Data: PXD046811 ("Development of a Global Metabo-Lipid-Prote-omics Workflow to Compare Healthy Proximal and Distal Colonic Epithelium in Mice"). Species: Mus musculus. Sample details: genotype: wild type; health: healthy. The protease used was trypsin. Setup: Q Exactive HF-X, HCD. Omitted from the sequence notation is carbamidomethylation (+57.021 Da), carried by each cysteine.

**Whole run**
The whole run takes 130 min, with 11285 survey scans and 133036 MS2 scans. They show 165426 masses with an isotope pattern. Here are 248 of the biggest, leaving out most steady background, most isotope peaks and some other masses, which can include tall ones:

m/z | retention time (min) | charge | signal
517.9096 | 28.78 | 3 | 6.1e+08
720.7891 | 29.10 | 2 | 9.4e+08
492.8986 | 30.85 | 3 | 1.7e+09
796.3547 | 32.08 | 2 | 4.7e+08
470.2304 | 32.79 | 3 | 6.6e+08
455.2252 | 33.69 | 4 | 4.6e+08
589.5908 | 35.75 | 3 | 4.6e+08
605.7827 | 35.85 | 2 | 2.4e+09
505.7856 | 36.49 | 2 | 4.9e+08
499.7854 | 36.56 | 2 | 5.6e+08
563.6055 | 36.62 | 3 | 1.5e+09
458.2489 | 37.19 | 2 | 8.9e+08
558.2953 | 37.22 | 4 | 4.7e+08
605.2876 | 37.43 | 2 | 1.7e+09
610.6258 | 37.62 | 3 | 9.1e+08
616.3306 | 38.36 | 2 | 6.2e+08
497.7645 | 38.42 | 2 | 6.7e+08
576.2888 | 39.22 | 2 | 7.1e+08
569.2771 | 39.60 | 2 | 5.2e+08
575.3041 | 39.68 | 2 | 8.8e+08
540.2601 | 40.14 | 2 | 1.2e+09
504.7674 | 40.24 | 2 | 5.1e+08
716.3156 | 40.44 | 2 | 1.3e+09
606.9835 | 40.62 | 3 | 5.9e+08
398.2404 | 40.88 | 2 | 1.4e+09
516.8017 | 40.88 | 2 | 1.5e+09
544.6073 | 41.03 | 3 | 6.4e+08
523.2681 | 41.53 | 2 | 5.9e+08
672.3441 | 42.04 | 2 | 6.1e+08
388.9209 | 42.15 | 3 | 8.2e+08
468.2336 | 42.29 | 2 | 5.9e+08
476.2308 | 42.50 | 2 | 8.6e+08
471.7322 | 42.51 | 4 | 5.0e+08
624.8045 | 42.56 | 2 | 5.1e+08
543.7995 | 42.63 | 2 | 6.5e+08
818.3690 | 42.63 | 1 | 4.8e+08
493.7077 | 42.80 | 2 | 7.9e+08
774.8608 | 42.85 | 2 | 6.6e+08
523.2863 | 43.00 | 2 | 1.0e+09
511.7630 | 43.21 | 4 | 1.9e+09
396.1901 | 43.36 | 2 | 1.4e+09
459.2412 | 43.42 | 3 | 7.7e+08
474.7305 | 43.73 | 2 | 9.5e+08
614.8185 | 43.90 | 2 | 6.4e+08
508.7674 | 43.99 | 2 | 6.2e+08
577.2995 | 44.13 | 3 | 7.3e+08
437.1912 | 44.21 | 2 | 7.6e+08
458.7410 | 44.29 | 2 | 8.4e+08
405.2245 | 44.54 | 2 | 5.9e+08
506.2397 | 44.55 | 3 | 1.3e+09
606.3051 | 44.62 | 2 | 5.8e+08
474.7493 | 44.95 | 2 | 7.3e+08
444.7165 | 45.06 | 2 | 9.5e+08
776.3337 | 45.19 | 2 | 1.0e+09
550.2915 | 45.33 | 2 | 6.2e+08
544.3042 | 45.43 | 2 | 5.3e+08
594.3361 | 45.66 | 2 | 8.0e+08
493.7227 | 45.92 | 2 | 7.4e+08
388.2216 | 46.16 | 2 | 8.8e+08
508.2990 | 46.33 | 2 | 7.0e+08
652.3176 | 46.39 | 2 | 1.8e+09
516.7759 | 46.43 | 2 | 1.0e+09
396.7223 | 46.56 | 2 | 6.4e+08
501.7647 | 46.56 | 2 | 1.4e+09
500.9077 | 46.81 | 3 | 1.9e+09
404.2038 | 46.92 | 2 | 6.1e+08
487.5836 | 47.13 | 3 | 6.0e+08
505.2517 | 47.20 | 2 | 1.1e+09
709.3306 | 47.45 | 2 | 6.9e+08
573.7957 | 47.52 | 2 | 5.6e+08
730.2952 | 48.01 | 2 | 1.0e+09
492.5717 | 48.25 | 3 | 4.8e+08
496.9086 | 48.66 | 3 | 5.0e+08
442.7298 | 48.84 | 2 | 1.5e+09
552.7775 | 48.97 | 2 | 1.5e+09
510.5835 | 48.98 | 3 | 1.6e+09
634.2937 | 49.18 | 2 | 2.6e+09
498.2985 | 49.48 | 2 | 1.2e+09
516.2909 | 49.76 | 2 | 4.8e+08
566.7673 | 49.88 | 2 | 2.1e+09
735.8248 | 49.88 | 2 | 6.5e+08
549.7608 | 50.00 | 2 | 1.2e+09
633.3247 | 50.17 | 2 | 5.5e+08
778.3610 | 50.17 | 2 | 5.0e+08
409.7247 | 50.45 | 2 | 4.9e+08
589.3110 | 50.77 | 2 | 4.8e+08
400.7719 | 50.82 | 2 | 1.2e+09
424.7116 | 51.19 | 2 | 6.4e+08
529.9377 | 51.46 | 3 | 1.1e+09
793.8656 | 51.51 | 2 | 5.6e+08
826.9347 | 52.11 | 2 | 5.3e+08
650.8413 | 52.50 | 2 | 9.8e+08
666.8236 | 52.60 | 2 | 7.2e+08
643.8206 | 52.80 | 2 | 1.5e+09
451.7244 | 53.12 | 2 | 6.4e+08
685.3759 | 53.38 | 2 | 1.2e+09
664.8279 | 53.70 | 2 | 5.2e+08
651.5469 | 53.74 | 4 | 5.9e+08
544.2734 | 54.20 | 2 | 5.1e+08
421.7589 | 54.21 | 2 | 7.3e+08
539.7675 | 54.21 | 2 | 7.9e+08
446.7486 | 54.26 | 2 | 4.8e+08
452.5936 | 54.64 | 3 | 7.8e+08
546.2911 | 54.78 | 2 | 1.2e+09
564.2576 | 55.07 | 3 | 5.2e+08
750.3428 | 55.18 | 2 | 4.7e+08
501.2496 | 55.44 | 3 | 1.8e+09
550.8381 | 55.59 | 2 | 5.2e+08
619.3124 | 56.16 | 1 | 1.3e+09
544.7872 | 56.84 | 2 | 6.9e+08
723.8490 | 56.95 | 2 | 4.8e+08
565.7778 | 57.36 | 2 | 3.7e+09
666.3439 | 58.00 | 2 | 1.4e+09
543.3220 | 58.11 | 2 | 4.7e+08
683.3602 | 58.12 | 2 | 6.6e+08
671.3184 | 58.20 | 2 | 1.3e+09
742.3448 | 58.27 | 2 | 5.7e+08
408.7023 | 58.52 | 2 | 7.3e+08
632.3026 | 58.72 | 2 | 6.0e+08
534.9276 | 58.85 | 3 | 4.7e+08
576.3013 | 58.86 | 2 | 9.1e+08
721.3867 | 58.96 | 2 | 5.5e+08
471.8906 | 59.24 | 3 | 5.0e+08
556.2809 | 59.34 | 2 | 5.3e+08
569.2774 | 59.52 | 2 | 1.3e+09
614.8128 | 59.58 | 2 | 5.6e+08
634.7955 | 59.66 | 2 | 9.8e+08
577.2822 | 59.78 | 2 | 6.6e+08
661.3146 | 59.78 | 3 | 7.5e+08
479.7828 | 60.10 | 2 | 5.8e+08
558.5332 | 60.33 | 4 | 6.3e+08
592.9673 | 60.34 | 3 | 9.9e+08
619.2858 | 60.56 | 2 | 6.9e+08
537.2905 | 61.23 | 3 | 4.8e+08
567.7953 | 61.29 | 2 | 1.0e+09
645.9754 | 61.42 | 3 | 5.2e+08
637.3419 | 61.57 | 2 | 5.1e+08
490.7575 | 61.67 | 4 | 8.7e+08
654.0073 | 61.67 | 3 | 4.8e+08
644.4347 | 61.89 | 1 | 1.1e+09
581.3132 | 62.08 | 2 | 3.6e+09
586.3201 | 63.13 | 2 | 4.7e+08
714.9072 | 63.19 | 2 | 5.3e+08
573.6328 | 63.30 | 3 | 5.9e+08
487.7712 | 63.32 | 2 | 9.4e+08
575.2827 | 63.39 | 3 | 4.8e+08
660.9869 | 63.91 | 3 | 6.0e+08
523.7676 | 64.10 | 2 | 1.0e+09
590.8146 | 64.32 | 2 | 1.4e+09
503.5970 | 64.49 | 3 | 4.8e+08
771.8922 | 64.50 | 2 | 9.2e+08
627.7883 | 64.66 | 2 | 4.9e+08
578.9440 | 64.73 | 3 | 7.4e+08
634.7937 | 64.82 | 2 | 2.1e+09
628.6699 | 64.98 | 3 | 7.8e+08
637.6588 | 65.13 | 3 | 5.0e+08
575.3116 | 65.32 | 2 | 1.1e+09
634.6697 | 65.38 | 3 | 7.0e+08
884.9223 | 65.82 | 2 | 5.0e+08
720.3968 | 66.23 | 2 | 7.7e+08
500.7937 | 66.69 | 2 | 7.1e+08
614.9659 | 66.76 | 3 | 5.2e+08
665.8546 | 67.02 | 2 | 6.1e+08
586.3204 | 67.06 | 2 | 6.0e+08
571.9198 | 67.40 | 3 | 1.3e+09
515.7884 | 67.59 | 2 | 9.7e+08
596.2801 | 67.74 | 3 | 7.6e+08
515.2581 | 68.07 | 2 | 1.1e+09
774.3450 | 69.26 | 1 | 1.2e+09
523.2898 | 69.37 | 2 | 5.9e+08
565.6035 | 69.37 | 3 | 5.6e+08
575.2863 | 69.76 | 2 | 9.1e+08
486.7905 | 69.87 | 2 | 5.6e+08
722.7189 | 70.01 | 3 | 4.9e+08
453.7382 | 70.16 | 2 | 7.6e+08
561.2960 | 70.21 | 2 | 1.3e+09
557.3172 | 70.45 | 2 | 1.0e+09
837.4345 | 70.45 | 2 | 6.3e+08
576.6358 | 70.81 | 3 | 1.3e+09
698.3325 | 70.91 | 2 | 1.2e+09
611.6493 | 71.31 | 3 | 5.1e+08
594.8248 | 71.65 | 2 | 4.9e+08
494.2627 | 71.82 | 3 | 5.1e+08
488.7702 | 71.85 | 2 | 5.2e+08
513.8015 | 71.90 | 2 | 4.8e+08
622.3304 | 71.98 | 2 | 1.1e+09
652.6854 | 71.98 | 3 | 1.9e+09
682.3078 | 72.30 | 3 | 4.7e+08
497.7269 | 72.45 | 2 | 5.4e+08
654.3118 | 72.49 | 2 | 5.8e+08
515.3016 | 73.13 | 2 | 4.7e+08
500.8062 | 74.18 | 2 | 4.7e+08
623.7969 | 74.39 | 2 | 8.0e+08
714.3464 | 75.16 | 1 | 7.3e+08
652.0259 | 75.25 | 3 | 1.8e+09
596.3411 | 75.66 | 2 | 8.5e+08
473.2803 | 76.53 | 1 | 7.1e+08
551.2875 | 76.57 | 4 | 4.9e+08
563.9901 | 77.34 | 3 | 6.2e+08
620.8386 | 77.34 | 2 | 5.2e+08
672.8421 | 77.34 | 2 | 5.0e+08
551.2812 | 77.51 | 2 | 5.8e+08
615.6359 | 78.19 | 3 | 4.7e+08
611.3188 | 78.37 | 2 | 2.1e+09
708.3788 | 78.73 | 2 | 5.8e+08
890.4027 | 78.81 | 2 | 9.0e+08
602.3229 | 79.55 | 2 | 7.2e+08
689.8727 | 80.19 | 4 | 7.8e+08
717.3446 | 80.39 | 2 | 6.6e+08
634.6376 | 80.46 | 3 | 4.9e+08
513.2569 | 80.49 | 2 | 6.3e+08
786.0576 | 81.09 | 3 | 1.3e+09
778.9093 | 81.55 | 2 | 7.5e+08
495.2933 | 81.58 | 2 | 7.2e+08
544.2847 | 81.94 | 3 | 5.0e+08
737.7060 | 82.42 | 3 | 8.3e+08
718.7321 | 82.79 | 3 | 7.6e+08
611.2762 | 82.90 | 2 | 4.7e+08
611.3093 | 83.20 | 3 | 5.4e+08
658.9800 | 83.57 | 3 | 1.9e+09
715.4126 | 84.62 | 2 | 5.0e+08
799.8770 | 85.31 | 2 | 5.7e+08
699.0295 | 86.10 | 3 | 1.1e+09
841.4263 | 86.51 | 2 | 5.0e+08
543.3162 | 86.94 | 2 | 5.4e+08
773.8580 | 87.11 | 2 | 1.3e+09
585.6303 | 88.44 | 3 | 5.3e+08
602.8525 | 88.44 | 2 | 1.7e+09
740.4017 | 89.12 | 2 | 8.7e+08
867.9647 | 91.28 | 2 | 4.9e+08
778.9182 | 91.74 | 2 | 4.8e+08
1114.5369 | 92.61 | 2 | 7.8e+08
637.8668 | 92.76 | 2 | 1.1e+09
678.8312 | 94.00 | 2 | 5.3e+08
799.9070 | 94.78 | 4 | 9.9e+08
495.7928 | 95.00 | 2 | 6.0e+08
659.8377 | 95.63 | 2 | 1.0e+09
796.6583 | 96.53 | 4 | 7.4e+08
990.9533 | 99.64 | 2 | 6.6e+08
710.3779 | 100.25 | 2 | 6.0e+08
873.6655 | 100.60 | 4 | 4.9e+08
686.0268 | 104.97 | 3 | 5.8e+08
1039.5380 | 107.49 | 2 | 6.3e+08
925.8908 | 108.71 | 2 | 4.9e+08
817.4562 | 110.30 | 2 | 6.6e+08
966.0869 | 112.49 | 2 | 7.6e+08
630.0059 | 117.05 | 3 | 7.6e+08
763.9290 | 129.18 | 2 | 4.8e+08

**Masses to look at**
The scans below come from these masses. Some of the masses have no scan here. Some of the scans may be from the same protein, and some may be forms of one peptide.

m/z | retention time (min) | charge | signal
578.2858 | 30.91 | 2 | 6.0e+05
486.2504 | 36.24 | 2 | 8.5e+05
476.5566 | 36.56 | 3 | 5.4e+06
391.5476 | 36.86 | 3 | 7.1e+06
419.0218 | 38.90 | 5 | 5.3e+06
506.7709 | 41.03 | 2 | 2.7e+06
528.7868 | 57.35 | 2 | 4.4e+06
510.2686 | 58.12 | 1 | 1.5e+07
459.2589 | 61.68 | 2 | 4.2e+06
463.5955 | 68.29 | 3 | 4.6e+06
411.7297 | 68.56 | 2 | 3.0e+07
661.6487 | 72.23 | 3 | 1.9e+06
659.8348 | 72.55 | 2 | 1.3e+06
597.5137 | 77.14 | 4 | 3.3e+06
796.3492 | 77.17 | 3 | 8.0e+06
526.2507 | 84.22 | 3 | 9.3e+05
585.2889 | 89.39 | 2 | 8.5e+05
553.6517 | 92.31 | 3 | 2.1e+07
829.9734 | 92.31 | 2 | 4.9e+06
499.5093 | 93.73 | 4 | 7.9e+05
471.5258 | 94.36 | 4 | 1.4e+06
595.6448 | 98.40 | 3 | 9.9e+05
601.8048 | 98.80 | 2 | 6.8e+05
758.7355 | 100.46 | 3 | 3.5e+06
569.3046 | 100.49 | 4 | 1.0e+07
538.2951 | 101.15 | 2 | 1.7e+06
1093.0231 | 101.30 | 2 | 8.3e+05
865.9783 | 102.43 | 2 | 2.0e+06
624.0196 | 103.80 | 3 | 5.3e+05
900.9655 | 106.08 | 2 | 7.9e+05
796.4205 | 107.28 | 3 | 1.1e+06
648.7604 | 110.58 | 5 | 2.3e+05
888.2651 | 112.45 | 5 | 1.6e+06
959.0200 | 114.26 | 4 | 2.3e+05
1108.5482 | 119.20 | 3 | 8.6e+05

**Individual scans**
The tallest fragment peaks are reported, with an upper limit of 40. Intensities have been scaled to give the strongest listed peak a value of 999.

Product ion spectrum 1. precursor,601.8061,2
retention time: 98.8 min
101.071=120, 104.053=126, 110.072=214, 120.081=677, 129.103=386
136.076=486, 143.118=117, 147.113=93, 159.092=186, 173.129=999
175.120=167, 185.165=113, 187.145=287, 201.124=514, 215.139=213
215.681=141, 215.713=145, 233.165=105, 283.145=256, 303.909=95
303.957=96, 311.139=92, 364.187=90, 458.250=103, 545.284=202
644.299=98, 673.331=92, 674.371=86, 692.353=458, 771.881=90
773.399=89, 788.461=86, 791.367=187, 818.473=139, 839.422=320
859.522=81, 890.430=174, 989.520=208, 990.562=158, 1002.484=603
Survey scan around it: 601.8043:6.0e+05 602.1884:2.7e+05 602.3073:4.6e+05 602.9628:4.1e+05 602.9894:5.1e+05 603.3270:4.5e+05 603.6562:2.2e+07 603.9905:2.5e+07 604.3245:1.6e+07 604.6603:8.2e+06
Fragment ions: 175.120 is y1+ +R, 458.250 is y3+ +PW, 545.284 is y4+ +S, 692.353 is y5+ +F, 839.422 is y6+ +F, 1002.484 is y7+ +Y, 201.124 is b2+ +TV, 364.187 is b3+ +Y, 173.129 is a2+, 283.145 is internal YF-CO, 311.139 is internal YF, 120.081 is Imm-F, 136.076 is Imm-Y, 159.092 is Imm-W
Peptide call: TVYFFSPWR
Certainty: firm, 99%
Could also be: nothing close

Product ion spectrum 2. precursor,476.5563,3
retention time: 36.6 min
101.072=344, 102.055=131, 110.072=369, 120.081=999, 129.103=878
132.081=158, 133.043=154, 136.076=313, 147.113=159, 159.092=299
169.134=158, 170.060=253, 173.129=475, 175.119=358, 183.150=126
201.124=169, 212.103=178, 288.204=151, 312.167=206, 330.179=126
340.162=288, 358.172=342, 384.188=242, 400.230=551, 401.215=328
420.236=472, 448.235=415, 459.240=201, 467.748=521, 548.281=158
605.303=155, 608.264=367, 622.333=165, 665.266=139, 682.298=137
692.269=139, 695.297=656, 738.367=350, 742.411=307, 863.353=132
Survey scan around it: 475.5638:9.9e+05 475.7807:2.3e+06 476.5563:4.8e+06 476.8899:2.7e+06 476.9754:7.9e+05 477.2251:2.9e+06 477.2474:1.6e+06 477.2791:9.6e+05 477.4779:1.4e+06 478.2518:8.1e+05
Fragment ions: 175.119 is y1+ +R, 288.204 is y2+ +L, 448.235 is y3+ +C, 608.264 is y4+ +C, 695.297 is y5+ +S, 401.215 is b4+, 548.281 is b5+ +F, 605.303 is b6+ +G, 863.353 is y7-NH3+, 384.188 is b4-NH3+, 101.072 is Imm-Q, 120.081 is Imm-F, 133.043 is Imm-C(cam)
Peptide call: KGSQFGQSCCLR
Certainty: firm, 99%
Could also be: nothing close

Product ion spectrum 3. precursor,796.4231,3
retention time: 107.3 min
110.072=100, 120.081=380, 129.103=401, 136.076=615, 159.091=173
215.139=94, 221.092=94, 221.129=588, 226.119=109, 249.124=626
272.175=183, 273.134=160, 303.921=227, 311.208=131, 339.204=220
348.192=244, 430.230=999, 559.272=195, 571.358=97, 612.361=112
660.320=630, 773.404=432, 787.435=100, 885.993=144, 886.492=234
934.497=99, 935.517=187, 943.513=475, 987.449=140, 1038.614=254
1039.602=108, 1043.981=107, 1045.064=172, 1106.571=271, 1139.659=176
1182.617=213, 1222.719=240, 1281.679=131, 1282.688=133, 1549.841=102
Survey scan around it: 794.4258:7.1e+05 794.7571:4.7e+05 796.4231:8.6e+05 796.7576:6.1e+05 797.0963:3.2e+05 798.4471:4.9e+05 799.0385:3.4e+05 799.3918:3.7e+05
Fragment ions: 430.230 is y4+, 559.272 is y5+ +E, 660.320 is y6+ +T, 773.404 is y7+ +L, 886.492 is y8+ +L, 943.513 is y9+ +G, 1106.571 is y10+ +Y, 249.124 is b2+ +TF, 348.192 is b3+ +V, 1182.617 is b10+, 1281.679 is b11+ +V, 129.103 is y1-H2O+, 221.129 is a2+, 215.139 is internal LT, 221.092 is internal YG, 120.081 is Imm-F, 136.076 is Imm-Y, 1282.688 is b11+ iso1
Peptide call: TFVFSEKPVFVYGLLTEPGEK
Certainty: firm, 99%
Could also be: nothing close

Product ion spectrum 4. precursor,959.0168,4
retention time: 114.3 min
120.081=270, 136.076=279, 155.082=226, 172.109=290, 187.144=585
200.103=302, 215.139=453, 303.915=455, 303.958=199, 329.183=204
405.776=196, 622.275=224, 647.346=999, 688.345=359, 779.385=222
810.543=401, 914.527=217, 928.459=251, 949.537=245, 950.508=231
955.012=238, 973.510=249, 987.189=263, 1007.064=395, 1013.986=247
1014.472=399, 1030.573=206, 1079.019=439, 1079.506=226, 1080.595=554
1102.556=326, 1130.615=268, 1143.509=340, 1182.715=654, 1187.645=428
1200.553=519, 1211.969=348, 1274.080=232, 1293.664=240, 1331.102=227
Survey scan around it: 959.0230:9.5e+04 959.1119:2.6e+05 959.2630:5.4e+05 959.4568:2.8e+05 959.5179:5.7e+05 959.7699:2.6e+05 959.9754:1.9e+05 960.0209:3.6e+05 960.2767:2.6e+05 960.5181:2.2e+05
Fragment ions: 810.543 is y8+, 405.776 is y8++, 949.537 is y18++, 1007.064 is y19++ +D, 1080.595 is y20++ +F, 1187.645 is y22++ +DV, 1211.969 is y34+++, 200.103 is b2+ +QA, 779.385 is b15-NH3++, 172.109 is a2+, 329.183 is internal QTV, 120.081 is Imm-F, 136.076 is Imm-Y
Peptide call: QAPQTVHLPSGETLDVFDAAERYQQAGLPLIVLAGK
Certainty: tentative, 60%
Could also be: nothing close

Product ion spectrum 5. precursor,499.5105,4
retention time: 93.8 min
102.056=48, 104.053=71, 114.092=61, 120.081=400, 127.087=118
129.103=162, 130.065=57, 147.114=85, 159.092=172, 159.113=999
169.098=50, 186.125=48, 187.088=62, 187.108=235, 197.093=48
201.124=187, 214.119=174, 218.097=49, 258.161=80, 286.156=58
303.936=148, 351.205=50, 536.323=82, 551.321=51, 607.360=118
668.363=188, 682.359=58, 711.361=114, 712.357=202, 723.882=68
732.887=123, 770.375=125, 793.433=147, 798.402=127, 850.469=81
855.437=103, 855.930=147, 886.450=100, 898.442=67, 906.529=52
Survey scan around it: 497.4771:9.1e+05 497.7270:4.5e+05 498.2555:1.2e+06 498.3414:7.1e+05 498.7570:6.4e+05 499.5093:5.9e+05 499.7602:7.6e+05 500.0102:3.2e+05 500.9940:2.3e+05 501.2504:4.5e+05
Fragment ions: 147.114 is y1+ +K, 536.323 is y4+ +FNK, 607.360 is y5+ +A, 793.433 is y6+ +W, 906.529 is y7+ +I, 668.363 is y10++ +WDK, 732.887 is y11++ +E, 798.402 is y12++ +M, 855.437 is y13++ +N, 187.108 is b2+ +SV, 129.103 is y1-H2O+, 723.882 is y11-H2O++, 169.098 is b2-H2O+, 159.113 is a2+, 186.125 is internal VN-CO, 214.119 is internal VN, 102.056 is Imm-E, 104.053 is Imm-M, 120.081 is Imm-F, 159.092 is Imm-W
Peptide call: SVVNMEWDKIWAFNKK
Certainty: firm, 99%
Could also be: nothing close

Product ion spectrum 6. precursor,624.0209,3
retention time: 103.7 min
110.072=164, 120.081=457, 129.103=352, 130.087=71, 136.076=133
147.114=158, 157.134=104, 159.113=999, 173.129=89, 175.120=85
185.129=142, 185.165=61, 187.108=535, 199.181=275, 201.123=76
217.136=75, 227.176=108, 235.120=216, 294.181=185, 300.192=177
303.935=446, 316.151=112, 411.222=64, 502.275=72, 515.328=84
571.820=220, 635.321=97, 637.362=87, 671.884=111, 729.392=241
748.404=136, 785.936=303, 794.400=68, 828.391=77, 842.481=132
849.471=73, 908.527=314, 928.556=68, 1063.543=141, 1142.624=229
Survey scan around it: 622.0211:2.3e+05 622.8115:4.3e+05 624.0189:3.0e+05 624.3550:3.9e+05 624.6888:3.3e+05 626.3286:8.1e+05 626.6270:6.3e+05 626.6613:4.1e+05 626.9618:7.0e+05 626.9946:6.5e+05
Fragment ions: 147.114 is y1+ +K, 294.181 is y2+ +F, 908.527 is y8+, 1142.624 is y10+ +PH, 571.820 is y10++, 671.884 is y12++ +SL, 729.392 is y13++ +D, 785.936 is y14++ +L, 842.481 is y15++ +I, 187.108 is b2+ +SV, 300.192 is b3+ +I, 129.103 is y1-H2O+, 130.087 is y1-NH3+, 159.113 is a2+, 157.134 is internal AI-CO, 173.129 is internal SL-CO, 185.129 is internal AI, 199.181 is internal IL-CO, 201.123 is internal SL, 227.176 is internal IL, 235.120 is internal PH, 316.151 is internal LDS, 110.072 is Imm-H, 120.081 is Imm-F, 136.076 is Imm-Y
Peptide call: SVILDSLPHPYAIAVFK
Certainty: firm, 99%
Could also be: nothing close

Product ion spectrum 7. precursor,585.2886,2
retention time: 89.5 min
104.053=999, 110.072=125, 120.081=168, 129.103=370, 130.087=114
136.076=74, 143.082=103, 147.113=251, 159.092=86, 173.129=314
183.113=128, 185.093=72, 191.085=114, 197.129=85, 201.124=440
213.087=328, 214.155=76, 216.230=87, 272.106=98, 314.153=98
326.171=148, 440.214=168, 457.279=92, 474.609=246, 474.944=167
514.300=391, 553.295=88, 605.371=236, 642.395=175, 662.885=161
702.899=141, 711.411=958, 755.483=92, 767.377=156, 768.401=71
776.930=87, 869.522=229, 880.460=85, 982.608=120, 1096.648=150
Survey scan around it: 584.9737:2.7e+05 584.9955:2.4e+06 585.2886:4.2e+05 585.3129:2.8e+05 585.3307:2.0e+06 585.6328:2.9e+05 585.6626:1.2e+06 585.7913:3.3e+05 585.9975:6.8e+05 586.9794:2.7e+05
Fragment ions: 147.113 is y1+ +K, 767.377 is y6+, 880.460 is y7+ +L, 129.103 is y1-H2O+, 130.087 is y1-NH3+, 272.106 is b3-H2O+, 104.053 is Imm-M, 120.081 is Imm-F
Peptide call: ASMLFLDNMK
Certainty: good, 90%
Could also be: nothing close
Likely co-fragmented peptide: ISMPDLNLNLKGPNVK, charge 3, m/z 584.99; its peaks: 201.124 is b2+, 457.279 is y4+, 514.300 is y5+, 642.395 is y6+, 869.522 is y8+, 982.608 is y9+, 1096.648 is y10+

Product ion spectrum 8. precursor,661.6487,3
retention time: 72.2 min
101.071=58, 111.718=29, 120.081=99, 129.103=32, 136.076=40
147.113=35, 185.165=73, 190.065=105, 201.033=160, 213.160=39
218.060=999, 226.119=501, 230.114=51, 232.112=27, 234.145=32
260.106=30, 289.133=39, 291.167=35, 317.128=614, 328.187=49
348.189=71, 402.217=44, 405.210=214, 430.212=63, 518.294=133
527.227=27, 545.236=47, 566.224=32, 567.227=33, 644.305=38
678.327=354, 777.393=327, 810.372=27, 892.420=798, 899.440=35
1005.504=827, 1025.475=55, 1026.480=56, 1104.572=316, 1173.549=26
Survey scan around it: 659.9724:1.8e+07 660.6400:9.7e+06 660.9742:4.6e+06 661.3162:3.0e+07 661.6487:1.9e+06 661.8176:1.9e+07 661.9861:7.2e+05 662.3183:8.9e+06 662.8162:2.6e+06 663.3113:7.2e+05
Fragment ions: 147.113 is y1+ +K, 899.440 is y7+, 230.114 is b2+ +TQ, 129.103 is y1-H2O+, 405.210 is y3-H2O+, 101.071 is Imm-Q, 120.081 is Imm-F, 136.076 is Imm-Y
Peptide call: TQVFYDISEPQNHEFK with an M+1 precursor
Certainty: speculative, 30%
Could also be: nothing close

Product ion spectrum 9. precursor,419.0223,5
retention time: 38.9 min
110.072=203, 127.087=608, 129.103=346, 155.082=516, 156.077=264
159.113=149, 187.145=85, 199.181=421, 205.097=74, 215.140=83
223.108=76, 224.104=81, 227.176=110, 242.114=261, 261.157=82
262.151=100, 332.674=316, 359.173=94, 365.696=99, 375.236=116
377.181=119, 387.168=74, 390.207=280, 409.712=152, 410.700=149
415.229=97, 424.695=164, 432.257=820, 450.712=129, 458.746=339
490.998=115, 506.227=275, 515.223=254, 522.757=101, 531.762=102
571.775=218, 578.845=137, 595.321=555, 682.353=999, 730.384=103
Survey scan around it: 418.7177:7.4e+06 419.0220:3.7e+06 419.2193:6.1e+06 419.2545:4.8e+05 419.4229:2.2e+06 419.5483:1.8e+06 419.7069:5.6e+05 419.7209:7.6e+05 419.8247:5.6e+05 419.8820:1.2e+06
Fragment ions: 261.157 is y2+ +NK, 730.384 is y6+, 365.696 is y6++, 415.229 is y7++ +V, 458.746 is y8++ +S, 424.695 is b7++, 531.762 is b9++ +LT, 129.103 is y1-H2O+, 522.757 is b9-H2O++, 110.072 is Imm-H
Peptide call: IKGCHDHLTLSVSRPENK
Certainty: good, 90%
Could also be: nothing close
Likely co-fragmented peptide: GPSYGLSR, charge 2, m/z 418.72; its peaks: 155.082 is b2+, 242.114 is b3+, 262.151 is y2+, 375.236 is y3+, 432.257 is y4+, 595.321 is y5+, 682.353 is y6+

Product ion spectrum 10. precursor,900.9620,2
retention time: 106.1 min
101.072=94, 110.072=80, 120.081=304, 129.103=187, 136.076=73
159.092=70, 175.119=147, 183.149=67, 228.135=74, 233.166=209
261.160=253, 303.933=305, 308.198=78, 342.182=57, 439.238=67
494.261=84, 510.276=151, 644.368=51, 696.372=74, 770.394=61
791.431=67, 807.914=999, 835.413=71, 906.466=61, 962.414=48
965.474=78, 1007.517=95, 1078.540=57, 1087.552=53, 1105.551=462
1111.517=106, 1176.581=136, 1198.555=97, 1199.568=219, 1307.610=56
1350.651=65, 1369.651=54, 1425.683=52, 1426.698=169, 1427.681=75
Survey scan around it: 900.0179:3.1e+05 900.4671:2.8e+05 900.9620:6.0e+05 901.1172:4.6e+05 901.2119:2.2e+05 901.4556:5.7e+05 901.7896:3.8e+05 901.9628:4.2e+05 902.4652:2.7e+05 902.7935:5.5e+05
Fragment ions: 1105.551 is y9+, 1176.581 is y10+ +A, 1307.610 is y11+ +M, 807.914 is y14++ +PPL, 696.372 is b7+, 129.103 is y1-H2O+, 1087.552 is y9-H2O+, 308.198 is internal PPL, 342.182 is internal PLM, 439.238 is internal PPLM, 510.276 is internal PPLMA, 120.081 is Imm-F, 159.092 is Imm-W
Peptide call: VSPPLMAPPCVWTFAK
Certainty: good, 90%
Could also be: nothing close

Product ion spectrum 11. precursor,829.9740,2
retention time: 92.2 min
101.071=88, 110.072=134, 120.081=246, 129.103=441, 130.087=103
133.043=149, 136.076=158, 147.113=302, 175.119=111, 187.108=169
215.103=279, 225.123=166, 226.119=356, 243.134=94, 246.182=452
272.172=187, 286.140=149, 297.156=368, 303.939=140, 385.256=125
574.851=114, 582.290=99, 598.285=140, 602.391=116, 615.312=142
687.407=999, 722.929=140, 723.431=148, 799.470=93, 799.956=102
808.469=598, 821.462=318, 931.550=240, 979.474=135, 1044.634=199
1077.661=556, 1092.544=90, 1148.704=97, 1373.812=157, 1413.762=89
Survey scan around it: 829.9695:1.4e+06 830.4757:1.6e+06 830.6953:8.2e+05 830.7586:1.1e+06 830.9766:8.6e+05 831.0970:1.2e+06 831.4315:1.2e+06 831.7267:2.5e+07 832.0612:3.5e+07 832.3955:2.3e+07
Fragment ions: 175.119 is y1+ +R, 272.172 is y2+ +P, 385.256 is y3+ +I, 1077.661 is y9+, 1148.704 is y10+ +A, 574.851 is y10++, 1373.812 is y12+ +PQ, 687.407 is y12++, 722.929 is y13++ +A, 215.103 is b2+ +DV, 286.140 is b3+ +A, 582.290 is b6+ +PQA, 187.108 is a2+, 821.462 is p-NH3++, 226.119 is internal PQ, 297.156 is internal APQ, 101.071 is Imm-Q, 110.072 is Imm-H, 120.081 is Imm-F, 723.431 is y13++ iso1
Peptide call: DVAPQAPVHFLVIPR
Certainty: firm, 99%
Could also be: nothing close

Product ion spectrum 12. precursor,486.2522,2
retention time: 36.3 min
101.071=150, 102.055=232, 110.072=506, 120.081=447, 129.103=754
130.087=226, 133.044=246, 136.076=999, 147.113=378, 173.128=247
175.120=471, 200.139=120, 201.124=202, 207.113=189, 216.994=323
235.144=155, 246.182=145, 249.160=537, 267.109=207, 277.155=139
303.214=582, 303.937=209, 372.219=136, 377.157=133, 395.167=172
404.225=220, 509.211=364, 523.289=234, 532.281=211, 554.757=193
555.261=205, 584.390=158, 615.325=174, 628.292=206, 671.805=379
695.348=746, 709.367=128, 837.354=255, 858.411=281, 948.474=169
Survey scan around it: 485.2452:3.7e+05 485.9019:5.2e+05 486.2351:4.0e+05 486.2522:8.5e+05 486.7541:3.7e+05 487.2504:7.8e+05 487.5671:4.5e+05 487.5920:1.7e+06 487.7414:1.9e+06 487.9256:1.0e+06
Fragment ions: 175.120 is y1+ +R, 404.225 is y4+ +AAS, 532.281 is y5+ +Q, 695.348 is y6+ +Y, 858.411 is y7+ +Y, 277.155 is b2+ +IY, 249.160 is a2+, 101.071 is Imm-Q, 136.076 is Imm-Y
Peptide call: IYYQAASR
Certainty: firm, 98%
Could also be: nothing close

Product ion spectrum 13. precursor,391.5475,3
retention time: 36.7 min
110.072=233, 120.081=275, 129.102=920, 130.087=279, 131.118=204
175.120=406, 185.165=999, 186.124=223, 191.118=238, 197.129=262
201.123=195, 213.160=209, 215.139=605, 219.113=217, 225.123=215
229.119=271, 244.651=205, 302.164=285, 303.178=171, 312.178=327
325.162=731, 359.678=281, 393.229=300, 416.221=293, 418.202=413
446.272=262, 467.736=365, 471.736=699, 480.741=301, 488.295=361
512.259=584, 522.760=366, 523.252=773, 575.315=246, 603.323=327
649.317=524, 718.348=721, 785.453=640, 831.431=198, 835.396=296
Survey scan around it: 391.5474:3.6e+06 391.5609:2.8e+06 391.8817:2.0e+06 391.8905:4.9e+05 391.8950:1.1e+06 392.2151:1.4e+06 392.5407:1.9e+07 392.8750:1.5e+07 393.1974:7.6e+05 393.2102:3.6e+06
Fragment ions: 175.120 is y1+ +R, 718.348 is y5+, 359.678 is y5++, 831.431 is y6+ +L, 416.221 is y6++, 480.741 is y7++ +E, 213.160 is b2+ +VL, 471.736 is y7-H2O++, 185.165 is a2+
Peptide call: VLELEERER
Certainty: fair, 75%
Could also be: nothing close

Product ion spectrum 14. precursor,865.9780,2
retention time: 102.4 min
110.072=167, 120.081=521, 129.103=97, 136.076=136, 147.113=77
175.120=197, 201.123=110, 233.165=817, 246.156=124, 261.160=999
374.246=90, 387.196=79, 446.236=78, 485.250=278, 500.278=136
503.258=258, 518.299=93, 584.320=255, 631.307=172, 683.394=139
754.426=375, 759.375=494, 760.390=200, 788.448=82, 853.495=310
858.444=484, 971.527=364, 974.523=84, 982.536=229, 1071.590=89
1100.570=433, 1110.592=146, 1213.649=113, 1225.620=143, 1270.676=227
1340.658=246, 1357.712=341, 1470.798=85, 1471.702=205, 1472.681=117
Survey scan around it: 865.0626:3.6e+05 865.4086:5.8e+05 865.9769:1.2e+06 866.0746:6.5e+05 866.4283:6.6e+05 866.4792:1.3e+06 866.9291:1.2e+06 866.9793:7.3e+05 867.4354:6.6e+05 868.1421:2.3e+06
Fragment ions: 175.120 is y1+ +R, 246.156 is y2+ +A, 446.236 is y4+ +AE, 503.258 is y5+ +G, 759.375 is y7+ +QQ, 858.444 is y8+ +V, 971.527 is y9+ +L, 1100.570 is y10+ +E, 1213.649 is y11+ +L, 1270.676 is y12+ +G, 1357.712 is y13+ +S, 1470.798 is y14+ +L, 261.160 is b2+ +LF, 374.246 is b3+ +L, 518.299 is b5+ +SG, 485.250 is y5-H2O+, 233.165 is a2+, 201.123 is internal LS, 120.081 is Imm-F
Peptide call: LFLSGLELVQQGAEAR
Certainty: firm, 99%
Could also be: nothing close
Likely co-fragmented peptide: LFMDDQEVAVVYFR, charge 2, m/z 866.43; its peaks: 584.320 is y4+, 754.426 is y6+, 853.495 is y7+, 982.536 is y8+, 1110.592 is y9+, 1225.620 is y10+, 1340.658 is y11+

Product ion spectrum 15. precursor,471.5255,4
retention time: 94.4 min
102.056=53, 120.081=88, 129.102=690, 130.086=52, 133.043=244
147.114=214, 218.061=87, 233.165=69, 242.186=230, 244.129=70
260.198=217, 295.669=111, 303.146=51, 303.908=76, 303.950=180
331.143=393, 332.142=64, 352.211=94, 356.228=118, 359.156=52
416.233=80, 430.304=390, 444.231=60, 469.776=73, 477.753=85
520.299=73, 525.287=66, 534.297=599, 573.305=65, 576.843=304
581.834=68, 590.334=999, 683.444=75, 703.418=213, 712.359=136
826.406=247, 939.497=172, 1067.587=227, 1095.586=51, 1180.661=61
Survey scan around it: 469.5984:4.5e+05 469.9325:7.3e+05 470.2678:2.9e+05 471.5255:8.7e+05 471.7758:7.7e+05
Fragment ions: 147.114 is y1+ +K, 260.198 is y2+ +I, 430.304 is y4+ +GL, 590.334 is y5+ +C, 295.669 is y5++, 703.418 is y6+ +I, 352.211 is y6++, 242.186 is b2+ +IK, 356.228 is b3+ +N, 469.776 is b8++, 1067.587 is b9+ +E, 534.297 is b9++, 1180.661 is b10+ +I, 129.102 is y1-H2O+, 130.086 is y1-NH3+, 573.305 is y5-NH3+, 525.287 is b9-H2O++, 581.834 is b10-H2O++, 218.061 is internal CG, 331.143 is internal ICG, 444.231 is internal IICG, 712.359 is internal PTRVEE, 102.056 is Imm-E, 133.043 is Imm-C(cam)
Peptide call: IKNPTRVEEIICGLIK
Certainty: firm, 99%
Could also be: nothing close

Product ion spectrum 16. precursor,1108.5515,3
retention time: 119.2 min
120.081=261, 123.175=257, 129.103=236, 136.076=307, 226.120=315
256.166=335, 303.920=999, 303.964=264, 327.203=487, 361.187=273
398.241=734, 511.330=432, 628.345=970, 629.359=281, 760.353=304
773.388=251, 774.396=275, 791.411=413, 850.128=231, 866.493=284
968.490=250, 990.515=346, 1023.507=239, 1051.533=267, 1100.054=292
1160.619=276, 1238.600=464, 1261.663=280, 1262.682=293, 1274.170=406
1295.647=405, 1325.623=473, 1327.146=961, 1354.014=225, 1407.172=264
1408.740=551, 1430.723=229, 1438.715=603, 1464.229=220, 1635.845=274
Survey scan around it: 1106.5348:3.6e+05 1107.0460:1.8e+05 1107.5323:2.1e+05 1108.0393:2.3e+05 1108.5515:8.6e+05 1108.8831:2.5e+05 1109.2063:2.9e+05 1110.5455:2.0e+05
Fragment ions: 968.490 is y8+, 1327.146 is y24++, 1407.172 is y25++ +C, 1023.507 is y28+++ +AAL, 256.166 is b3+ +AAL, 327.203 is b4+ +A, 398.241 is b5+ +A, 511.330 is b6+ +L, 1051.533 is y9-CH4SO+
Peptide call: AALAALCPGDLIQAINGESTELM[Oxidation]THLEAQNR
Certainty: tentative, 60%
Could also be: nothing close

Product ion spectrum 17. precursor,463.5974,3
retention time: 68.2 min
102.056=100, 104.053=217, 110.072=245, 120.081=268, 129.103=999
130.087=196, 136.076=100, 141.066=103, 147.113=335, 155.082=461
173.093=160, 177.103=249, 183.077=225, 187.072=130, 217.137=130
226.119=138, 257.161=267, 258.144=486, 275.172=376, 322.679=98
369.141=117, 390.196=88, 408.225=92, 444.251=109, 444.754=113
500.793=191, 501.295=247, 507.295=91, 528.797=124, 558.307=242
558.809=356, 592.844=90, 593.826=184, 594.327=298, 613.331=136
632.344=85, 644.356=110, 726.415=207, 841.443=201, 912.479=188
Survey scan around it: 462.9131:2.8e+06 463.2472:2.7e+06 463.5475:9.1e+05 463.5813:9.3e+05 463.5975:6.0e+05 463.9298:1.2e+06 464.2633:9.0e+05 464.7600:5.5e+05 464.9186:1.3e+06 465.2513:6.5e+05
Fragment ions: 147.113 is y1+ +K, 408.225 is y3+ +FN, 507.295 is y4+ +V, 644.356 is y5+ +H, 322.679 is y5++, 528.797 is y9++, 592.844 is y10++ +K, 632.344 is b6+, 129.103 is y1-H2O+, 130.087 is y1-NH3+, 613.331 is b11-NH3++, 177.103 is a2+, 102.056 is Imm-E, 110.072 is Imm-H, 120.081 is Imm-F
Peptide call: GFKGELIHVFNK
Certainty: firm, 99%
Could also be: nothing close

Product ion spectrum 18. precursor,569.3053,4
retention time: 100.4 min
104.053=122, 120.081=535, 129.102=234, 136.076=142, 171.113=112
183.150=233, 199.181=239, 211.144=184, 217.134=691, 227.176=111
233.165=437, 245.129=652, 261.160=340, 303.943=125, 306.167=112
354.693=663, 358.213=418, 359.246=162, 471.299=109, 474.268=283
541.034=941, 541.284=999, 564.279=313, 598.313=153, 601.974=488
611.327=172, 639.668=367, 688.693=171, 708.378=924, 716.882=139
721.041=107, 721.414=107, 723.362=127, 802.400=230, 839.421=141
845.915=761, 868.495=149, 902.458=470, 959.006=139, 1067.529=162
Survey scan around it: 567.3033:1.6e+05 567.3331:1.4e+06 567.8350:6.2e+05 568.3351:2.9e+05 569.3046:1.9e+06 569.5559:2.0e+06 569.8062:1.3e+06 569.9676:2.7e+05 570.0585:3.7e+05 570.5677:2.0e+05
Fragment ions: 474.268 is y4+, 611.327 is y5+ +H, 306.167 is y5++, 708.378 is y6+ +P, 354.693 is y6++, 839.421 is y7+ +M, 1067.529 is y9+ +DL, 598.313 is y10++ +K, 723.362 is y12++ +SY, 802.400 is y14++ +GT, 845.915 is y15++ +S, 564.279 is y15+++, 902.458 is y16++ +L, 601.974 is y16+++, 959.006 is y17++ +L, 639.668 is y17+++, 688.693 is y18+++ +F, 721.041 is y19+++ +P, 541.034 is y19++++, 211.144 is b2+ +IP, 358.213 is b3+ +F, 471.299 is b4+ +L, 183.150 is a2+, 199.181 is internal LL-CO, 217.134 is internal PF-CO, 227.176 is internal LL, 233.165 is internal FL-CO, 245.129 is internal PF, 261.160 is internal FL, 104.053 is Imm-M, 120.081 is Imm-F, 136.076 is Imm-Y, 541.284 is y19++++ iso1
Peptide call: IPFLLSGTSYKDLMPHDLAR
Certainty: firm, 99%
Could also be: nothing close

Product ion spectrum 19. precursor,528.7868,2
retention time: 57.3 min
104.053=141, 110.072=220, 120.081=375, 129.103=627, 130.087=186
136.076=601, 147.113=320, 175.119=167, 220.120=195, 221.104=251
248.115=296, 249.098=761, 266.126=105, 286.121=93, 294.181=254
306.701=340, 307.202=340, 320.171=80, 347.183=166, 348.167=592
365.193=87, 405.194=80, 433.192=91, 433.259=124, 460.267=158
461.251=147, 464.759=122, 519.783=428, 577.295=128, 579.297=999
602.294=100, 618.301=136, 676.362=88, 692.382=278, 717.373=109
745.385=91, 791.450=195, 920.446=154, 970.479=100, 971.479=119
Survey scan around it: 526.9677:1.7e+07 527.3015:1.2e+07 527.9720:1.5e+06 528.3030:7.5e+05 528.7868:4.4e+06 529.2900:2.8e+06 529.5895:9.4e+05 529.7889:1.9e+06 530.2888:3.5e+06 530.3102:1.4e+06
Fragment ions: 147.113 is y1+ +K, 294.181 is y2+ +F, 579.297 is y5+ +PGM, 692.382 is y6+ +I, 791.450 is y7+ +V, 464.759 is y8++ +H, 266.126 is b2+ +QH, 365.193 is b3+ +V, 129.103 is y1-H2O+, 130.087 is y1-NH3+, 248.115 is b2-H2O+, 249.098 is b2-NH3+, 347.183 is b3-H2O+, 348.167 is b3-NH3+, 460.267 is b4-H2O+, 461.251 is b4-NH3+, 745.385 is b7-H2O+, 519.783 is p-H2O++, 286.121 is internal PGM, 433.192 is internal PGMF, 104.053 is Imm-M, 110.072 is Imm-H, 120.081 is Imm-F
Peptide call: QHVIPGMFK
Certainty: firm, 99%
Could also be: nothing close

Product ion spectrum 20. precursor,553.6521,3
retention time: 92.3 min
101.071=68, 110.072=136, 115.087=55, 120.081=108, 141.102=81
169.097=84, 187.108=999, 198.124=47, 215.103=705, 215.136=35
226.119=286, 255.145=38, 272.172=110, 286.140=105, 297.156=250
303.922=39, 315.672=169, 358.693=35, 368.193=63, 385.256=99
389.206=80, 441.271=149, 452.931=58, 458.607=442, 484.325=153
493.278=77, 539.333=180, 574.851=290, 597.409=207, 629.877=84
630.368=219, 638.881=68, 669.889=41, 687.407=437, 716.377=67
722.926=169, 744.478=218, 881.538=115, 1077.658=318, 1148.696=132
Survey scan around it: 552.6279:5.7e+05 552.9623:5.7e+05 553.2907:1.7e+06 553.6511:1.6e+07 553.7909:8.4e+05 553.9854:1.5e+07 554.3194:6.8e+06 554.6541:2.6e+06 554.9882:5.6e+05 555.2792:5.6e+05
The same neutral mass as scan 11, in a different charge state and at about the same time. The peaks in common include that scan's b3+, y2+, y3+, y9+, y10+, y10++, y12++ and y13++.
Fragment ions: 272.172 is y2+ +PR, 385.256 is y3+ +I, 484.325 is y4+ +V, 597.409 is y5+ +L, 744.478 is y6+ +F, 881.538 is y7+ +H, 441.271 is y7++, 1077.658 is y9+ +PV, 539.333 is y9++, 1148.696 is y10+ +A, 574.851 is y10++, 638.881 is y11++ +Q, 687.407 is y12++ +P, 458.607 is y12+++, 722.926 is y13++ +A, 215.103 is b2+ +DV, 286.140 is b3+ +A, 255.145 is y2-NH3+, 630.368 is y11-NH3++, 187.108 is a2+, 141.102 is internal AP-CO, 169.097 is internal AP, 198.124 is internal PQ-CO, 226.119 is internal PQ, 297.156 is internal APQ, 368.193 is internal APQA, 493.278 is internal PQAPV, 101.071 is Imm-Q, 110.072 is Imm-H, 120.081 is Imm-F
Peptide call: DVAPQAPVHFLVIPR
Certainty: firm, 99%
Could also be: nothing close

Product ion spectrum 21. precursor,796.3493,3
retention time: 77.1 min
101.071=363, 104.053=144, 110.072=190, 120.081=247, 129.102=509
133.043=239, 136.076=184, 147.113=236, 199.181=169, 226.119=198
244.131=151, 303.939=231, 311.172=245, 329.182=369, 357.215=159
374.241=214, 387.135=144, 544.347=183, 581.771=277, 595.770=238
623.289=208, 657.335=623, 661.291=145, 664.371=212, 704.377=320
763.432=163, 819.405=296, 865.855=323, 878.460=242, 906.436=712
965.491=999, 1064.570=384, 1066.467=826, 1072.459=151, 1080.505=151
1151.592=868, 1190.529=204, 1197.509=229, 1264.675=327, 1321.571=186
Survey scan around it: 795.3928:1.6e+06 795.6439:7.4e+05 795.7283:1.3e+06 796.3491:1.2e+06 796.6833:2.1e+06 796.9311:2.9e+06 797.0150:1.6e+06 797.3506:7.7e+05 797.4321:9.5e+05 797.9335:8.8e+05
Fragment ions: 147.113 is y1+ +K, 374.241 is y3+ +NL, 544.347 is y5+ +GL, 704.377 is y6+ +C, 819.405 is y7+ +D, 906.436 is y8+ +S, 1066.467 is y9+ +C, 1197.509 is y10+ +M, 865.855 is y14++, 1072.459 is y17++ +LYH, 244.131 is b2+ +DK, 357.215 is b3+ +L, 657.335 is b5+ +YH, 1190.529 is b9+, 595.770 is b9++, 1321.571 is b10+ +M, 661.291 is b10++, 129.102 is y1-H2O+, 226.119 is b2-H2O+, 387.135 is internal PEC, 104.053 is Imm-M, 110.072 is Imm-H, 120.081 is Imm-F, 133.043 is Imm-C(cam), 136.076 is Imm-Y
Peptide call: DKLYHPECFMCSDCGLNLK
Certainty: firm, 99%
Could also be: nothing close
Likely co-fragmented peptide: LSQLSVSDVTTSSLR, charge 2, m/z 796.93; its peaks: 329.182 is b3+, 763.432 is y7+, 878.460 is y8+, 965.491 is y9+, 1151.592 is y11+, 1264.675 is y12+

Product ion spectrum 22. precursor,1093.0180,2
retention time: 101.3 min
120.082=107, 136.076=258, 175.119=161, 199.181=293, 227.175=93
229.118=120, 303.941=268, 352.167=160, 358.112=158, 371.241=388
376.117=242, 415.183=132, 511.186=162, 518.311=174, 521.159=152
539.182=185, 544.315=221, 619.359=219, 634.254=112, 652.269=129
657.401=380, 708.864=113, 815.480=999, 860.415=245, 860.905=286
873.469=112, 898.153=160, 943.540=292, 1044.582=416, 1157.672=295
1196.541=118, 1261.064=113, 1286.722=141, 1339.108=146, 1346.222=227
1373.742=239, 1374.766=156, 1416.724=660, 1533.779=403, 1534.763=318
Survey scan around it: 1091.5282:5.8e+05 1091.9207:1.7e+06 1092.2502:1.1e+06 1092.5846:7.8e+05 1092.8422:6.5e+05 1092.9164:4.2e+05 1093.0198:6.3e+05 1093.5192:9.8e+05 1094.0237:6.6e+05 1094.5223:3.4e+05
Fragment ions: 175.119 is y1+ +R, 371.241 is y3+ +PV, 518.311 is y4+ +F, 619.359 is y5+ +T, 815.480 is y7+ +PV, 943.540 is y8+ +Q, 1044.582 is y9+ +T, 1157.672 is y10+ +L, 1286.722 is y11+ +E, 1373.742 is y12+ +S, 1533.779 is y13+ +C, 376.117 is b3+ +EMD, 539.182 is b4+ +Y, 652.269 is b5+ +I, 358.112 is b3-H2O+, 634.254 is b5-H2O+, 511.186 is a4+, 120.082 is Imm-F, 136.076 is Imm-Y
Peptide call: EMDYICSELTQPVTFPVR
Certainty: firm, 99%
Could also be: nothing close

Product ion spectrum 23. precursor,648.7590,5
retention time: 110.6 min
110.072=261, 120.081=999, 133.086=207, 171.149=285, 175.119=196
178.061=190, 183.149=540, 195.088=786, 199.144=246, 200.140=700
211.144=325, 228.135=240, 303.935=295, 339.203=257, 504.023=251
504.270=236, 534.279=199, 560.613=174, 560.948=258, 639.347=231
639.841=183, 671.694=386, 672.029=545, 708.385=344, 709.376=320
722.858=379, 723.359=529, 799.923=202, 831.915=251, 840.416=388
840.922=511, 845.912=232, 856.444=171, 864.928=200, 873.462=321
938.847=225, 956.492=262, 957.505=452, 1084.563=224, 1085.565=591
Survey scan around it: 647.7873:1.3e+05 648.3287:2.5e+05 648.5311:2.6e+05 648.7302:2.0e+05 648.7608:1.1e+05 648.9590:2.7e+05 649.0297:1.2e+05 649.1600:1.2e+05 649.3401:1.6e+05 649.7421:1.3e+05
Relative to scan 18, the neutral mass is about 965.57 Da heavier. Shared peaks include scan 18's y6+, y12++ and y15++.
Fragment ions: 175.119 is y1+ +R, 708.385 is y6+, 534.279 is y9++ +DLM, 723.359 is y12++ +SYK, 845.912 is y15++ +SGT, 938.847 is y25+++, 228.135 is b2+ +NI, 200.140 is a2+, 110.072 is Imm-H, 120.081 is Imm-F
Peptide call: NIVVVEGVRIPFLLSGTSYKDLMPHDLAR
Certainty: good, 90%
Could also be: nothing close

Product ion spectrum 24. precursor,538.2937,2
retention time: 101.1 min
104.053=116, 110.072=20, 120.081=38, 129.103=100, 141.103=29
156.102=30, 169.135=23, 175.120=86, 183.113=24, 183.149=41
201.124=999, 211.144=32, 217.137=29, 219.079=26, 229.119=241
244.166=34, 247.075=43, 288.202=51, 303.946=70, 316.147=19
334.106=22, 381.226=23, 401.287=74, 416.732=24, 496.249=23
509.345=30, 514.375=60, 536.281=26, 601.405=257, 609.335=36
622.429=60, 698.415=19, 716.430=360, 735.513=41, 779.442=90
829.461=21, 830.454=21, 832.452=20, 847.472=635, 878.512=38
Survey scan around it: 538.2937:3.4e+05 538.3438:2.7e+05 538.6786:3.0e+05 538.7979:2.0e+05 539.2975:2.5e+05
Fragment ions: 175.120 is y1+ +R, 288.202 is y2+ +L, 401.287 is y3+ +I, 514.375 is y4+ +L, 601.405 is y5+ +S, 716.430 is y6+ +D, 847.472 is y7+ +M, 229.119 is b2+ +DI, 698.415 is y6-H2O+, 829.461 is y7-H2O+, 830.454 is y7-NH3+, 201.124 is a2+, 219.079 is internal MD-CO, 247.075 is internal MD, 334.106 is internal MDS, 104.053 is Imm-M
Peptide call: DIMDSLILR
Certainty: firm, 99%
Could also be: nothing close

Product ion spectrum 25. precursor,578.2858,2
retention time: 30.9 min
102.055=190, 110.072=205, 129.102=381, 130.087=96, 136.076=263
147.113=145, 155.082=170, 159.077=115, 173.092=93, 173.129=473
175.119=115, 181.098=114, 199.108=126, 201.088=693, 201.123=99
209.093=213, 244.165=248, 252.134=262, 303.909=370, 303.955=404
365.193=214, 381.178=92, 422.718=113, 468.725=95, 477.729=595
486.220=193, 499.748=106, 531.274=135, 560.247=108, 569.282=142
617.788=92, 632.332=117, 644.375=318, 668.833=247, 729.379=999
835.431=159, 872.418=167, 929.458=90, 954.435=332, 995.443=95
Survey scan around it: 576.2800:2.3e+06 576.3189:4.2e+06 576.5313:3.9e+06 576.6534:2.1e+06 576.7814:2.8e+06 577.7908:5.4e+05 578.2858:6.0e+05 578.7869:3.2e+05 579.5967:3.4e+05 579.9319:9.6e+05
Fragment ions: 147.113 is y1+ +K, 244.165 is y2+ +P, 531.274 is y5+ +ASE, 632.332 is y6+ +T, 729.379 is y7+ +P, 365.193 is y7++, 929.458 is y9+ +AE, 129.102 is y1-H2O+, 130.087 is y1-NH3+, 209.093 is b2-H2O+, 102.055 is a1+, 199.108 is a2+, 569.282 is p-H2O++, 486.220 is internal PTASE
Peptide call: EPAEPTASEPK
Certainty: good, 90%
Could also be: nothing close

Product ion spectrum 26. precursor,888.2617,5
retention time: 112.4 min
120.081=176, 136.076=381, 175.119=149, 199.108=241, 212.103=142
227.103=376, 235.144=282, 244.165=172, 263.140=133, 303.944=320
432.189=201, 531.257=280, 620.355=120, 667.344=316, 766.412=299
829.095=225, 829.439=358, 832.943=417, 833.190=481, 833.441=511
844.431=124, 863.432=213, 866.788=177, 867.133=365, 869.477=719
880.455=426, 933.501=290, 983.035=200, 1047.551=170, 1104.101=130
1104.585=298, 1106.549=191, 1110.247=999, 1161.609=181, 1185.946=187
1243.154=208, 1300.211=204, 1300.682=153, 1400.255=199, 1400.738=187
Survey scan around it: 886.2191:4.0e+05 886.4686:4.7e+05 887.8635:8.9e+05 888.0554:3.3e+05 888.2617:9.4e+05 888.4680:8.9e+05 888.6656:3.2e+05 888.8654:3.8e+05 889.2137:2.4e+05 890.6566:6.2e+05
Fragment ions: none
Peptide call: no peptide assigned

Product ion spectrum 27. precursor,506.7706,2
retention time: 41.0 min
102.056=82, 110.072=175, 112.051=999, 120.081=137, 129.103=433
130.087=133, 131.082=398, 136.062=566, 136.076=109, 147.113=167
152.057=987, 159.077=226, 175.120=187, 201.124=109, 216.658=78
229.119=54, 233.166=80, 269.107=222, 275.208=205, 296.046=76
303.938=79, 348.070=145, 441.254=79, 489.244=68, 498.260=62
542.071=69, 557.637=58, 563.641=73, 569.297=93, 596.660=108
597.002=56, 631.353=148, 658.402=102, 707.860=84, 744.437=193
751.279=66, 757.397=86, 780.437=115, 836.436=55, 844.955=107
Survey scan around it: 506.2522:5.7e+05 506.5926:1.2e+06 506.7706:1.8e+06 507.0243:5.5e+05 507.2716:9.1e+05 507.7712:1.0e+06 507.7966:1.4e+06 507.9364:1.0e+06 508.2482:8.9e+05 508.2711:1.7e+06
Fragment ions: 175.120 is y1+ +R, 631.353 is y5+, 744.437 is y6+ +L, 441.254 is y7++ +H, 269.107 is b2+ +MH, 498.260 is p-NH3++, 110.072 is Imm-H
Peptide call: MHLSQIQR
Certainty: fair, 75%
Could also be: nothing close

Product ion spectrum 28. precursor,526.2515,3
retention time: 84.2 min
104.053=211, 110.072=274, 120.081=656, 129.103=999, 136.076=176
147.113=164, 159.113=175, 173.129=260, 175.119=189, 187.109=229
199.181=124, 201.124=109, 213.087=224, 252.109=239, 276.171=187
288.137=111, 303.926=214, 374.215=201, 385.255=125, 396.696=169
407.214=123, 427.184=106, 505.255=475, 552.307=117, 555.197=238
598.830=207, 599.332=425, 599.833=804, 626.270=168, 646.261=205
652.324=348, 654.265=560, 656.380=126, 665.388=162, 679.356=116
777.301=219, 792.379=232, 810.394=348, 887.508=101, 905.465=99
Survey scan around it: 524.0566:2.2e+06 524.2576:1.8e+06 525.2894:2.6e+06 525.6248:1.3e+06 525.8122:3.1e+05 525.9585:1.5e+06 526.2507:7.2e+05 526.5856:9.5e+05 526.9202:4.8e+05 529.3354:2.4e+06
Fragment ions: 175.119 is y1+ +R, 374.215 is y3+ +QA, 505.255 is y4+ +M, 652.324 is y5+ +F, 810.394 is y7+ +GT, 252.109 is b2+ +NH, 555.197 is b5+ +MDG, 654.265 is b6+ +V, 792.379 is y7-H2O+, 396.696 is y7-H2O++, 905.465 is y8-H2O+, 626.270 is a6+, 104.053 is Imm-M, 110.072 is Imm-H, 120.081 is Imm-F
Peptide call: NHMDGVLGTFMQAR
Certainty: firm, 99%
Could also be: nothing close

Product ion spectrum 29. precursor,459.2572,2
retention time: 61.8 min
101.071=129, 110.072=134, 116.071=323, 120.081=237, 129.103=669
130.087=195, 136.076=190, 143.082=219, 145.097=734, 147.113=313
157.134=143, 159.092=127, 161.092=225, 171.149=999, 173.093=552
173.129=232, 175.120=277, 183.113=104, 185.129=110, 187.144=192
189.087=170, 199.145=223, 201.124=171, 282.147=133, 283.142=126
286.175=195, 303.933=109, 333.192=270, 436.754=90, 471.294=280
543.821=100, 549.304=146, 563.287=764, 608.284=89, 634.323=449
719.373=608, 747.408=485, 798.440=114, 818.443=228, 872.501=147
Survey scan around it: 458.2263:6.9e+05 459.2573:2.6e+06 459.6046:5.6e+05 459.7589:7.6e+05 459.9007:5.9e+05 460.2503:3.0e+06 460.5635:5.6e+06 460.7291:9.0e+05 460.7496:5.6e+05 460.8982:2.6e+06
Fragment ions: 147.113 is y1+ +K, 333.192 is y2+ +W, 719.373 is y6+, 818.443 is y7+ +V, 199.145 is b2+ +VV, 129.103 is y1-H2O+, 130.087 is y1-NH3+, 171.149 is a2+, 159.092 is Imm-W
Peptide call: VVGESIWK
Certainty: good, 85%
Could also be: VVLTGDWK [speculative, 10%]

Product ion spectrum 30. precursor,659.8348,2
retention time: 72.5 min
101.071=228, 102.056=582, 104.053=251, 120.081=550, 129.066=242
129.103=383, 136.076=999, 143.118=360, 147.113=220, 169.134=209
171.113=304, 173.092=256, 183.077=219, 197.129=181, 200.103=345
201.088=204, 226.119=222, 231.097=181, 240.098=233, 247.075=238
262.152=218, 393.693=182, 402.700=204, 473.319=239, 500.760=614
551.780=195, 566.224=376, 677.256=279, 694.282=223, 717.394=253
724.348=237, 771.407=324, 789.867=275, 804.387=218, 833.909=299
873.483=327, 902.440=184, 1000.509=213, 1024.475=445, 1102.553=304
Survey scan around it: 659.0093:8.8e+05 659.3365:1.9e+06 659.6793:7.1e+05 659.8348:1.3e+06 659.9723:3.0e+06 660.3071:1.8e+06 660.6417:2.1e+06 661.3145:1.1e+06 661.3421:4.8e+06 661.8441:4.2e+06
Fragment ions: none
Peptide call: no peptide assigned

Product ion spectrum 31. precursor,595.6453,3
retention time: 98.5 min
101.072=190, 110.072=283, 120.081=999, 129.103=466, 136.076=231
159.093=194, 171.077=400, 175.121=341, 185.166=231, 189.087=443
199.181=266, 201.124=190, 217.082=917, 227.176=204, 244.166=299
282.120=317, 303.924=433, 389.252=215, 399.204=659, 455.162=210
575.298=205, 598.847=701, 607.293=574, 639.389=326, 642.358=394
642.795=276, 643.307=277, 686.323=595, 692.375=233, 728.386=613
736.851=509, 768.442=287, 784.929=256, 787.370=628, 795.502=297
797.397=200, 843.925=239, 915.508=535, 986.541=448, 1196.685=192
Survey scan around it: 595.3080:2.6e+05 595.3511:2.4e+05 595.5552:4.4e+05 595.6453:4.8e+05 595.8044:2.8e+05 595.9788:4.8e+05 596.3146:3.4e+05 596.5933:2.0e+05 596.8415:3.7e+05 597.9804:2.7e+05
Fragment ions: 175.121 is y1+ +R, 389.252 is y3+ +LT, 639.389 is y5+ +HI, 768.442 is y6+ +E, 915.508 is y7+ +F, 986.541 is y8+ +A, 1196.685 is y10+ +PL, 598.847 is y10++, 642.358 is y11++ +S, 728.386 is y13++ +GD, 784.929 is y14++ +L, 217.082 is b2+ +TD, 189.087 is a2+, 199.181 is internal IL-CO, 227.176 is internal IL, 110.072 is Imm-H, 120.081 is Imm-F
Peptide call: TDLGDSPLAFEHILTR
Certainty: firm, 99%
Could also be: nothing close

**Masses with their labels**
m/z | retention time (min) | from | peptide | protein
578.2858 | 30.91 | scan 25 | EPAEPTASEPK | Pdlim4
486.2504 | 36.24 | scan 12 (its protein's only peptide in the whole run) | IYYQAASR | Ptprm (rests on one peptide)
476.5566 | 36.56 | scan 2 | KGSQFGQSCCLR | Eprs1
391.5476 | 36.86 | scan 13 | VLELEERER (uncertain) | Jakmip1, if the peptide is right
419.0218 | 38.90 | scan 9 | IKGCHDHLTLSVSRPENK | Pdlim4
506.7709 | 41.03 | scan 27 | MHLSQIQR (uncertain) | Eif3a, if the peptide is right
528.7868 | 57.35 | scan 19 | QHVIPGMFK | Aco1
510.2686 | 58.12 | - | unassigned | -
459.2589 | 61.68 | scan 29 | VVGESIWK | Sorl1
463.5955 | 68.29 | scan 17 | GFKGELIHVFNK | Nt5c3a
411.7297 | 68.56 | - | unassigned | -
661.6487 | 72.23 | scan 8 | TQVFYDISEPQNHEFK with an M+1 precursor (only a guess) | Fam151b, if the peptide is right
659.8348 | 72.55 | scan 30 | unassigned | -
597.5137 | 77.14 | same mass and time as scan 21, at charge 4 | DKLYHPECFMCSDCGLNLK | Pdlim4
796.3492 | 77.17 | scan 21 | DKLYHPECFMCSDCGLNLK | Pdlim4
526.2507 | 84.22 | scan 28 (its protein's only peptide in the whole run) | NHMDGVLGTFMQAR | Atp2a3 (or a close relative) (rests on one peptide)
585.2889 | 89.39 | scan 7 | ASMLFLDNMK | Fam151b
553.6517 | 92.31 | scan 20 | DVAPQAPVHFLVIPR | Hint2
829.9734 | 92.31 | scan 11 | DVAPQAPVHFLVIPR | Hint2
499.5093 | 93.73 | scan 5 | SVVNMEWDKIWAFNKK | Eprs1
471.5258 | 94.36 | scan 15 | IKNPTRVEEIICGLIK | Nt5c3a
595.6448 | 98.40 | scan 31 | TDLGDSPLAFEHILTR | Sorl1
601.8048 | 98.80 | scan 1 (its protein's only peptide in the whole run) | TVYFFSPWR | Csf1r (rests on one peptide)
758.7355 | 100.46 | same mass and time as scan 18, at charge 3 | IPFLLSGTSYKDLMPHDLAR | Hadhb
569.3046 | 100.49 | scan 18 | IPFLLSGTSYKDLMPHDLAR | Hadhb
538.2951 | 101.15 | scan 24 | DIMDSLILR | Lrrc47
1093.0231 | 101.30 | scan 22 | EMDYICSELTQPVTFPVR | Fam151b
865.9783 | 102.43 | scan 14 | LFLSGLELVQQGAEAR | Tp53rkb
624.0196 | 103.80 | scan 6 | SVILDSLPHPYAIAVFK | Sorl1
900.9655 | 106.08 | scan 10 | VSPPLMAPPCVWTFAK | Tmed8
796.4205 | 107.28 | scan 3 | TFVFSEKPVFVYGLLTEPGEK | Sorl1
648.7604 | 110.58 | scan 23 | NIVVVEGVRIPFLLSGTSYKDLMPHDLAR | Hadhb
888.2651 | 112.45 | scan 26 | unassigned | -
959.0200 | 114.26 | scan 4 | QAPQTVHLPSGETLDVFDAAERYQQAGLPLIVLAGK (uncertain) | Aco1, if the peptide is right
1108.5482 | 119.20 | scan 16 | AALAALCPGDLIQAINGESTELM[Oxidation]THLEAQNR (uncertain) | Pdlim4, if the peptide is right

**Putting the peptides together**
- Scans 2 and 5: 2 peptides of Bifunctional glutamate/proline--tRNA ligase (Eprs1, Q8CGC7). These scans cover residues 328-339 and 483-498 of its 1512 residues.
- Scans 3, 6, 29 and 31: 4 peptides of Sortilin-related receptor (Sorl1, O88307). These scans cover residues 573-593, 954-970, 1594-1601 and 1825-1840 of its 2215 residues.
- Scans 7 and 22: 2 peptides of Protein FAM151B (Fam151b, D3YUE4). These scans cover residues 112-121 and 187-204 of its 279 residues. Scan 8 may belong here too.
- Scans 9, 21 and 25: 3 peptides of PDZ and LIM domain protein 4 (Pdlim4, P70271). These scans cover residues 69-86, 196-206 and 271-289 of its 330 residues. Scan 16 may belong here too.
- Scans 15 and 17: 2 peptides of Cytosolic 5'-nucleotidase 3A (Nt5c3a, Q9D020). These scans cover residues 57-72 and 236-247 of its 331 residues.
- Scans 18 and 23: 2 peptides of Trifunctional enzyme subunit beta, mitochondrial (Hadhb, Q99JY0). These scans cover residues 54-82 of its 475 residues.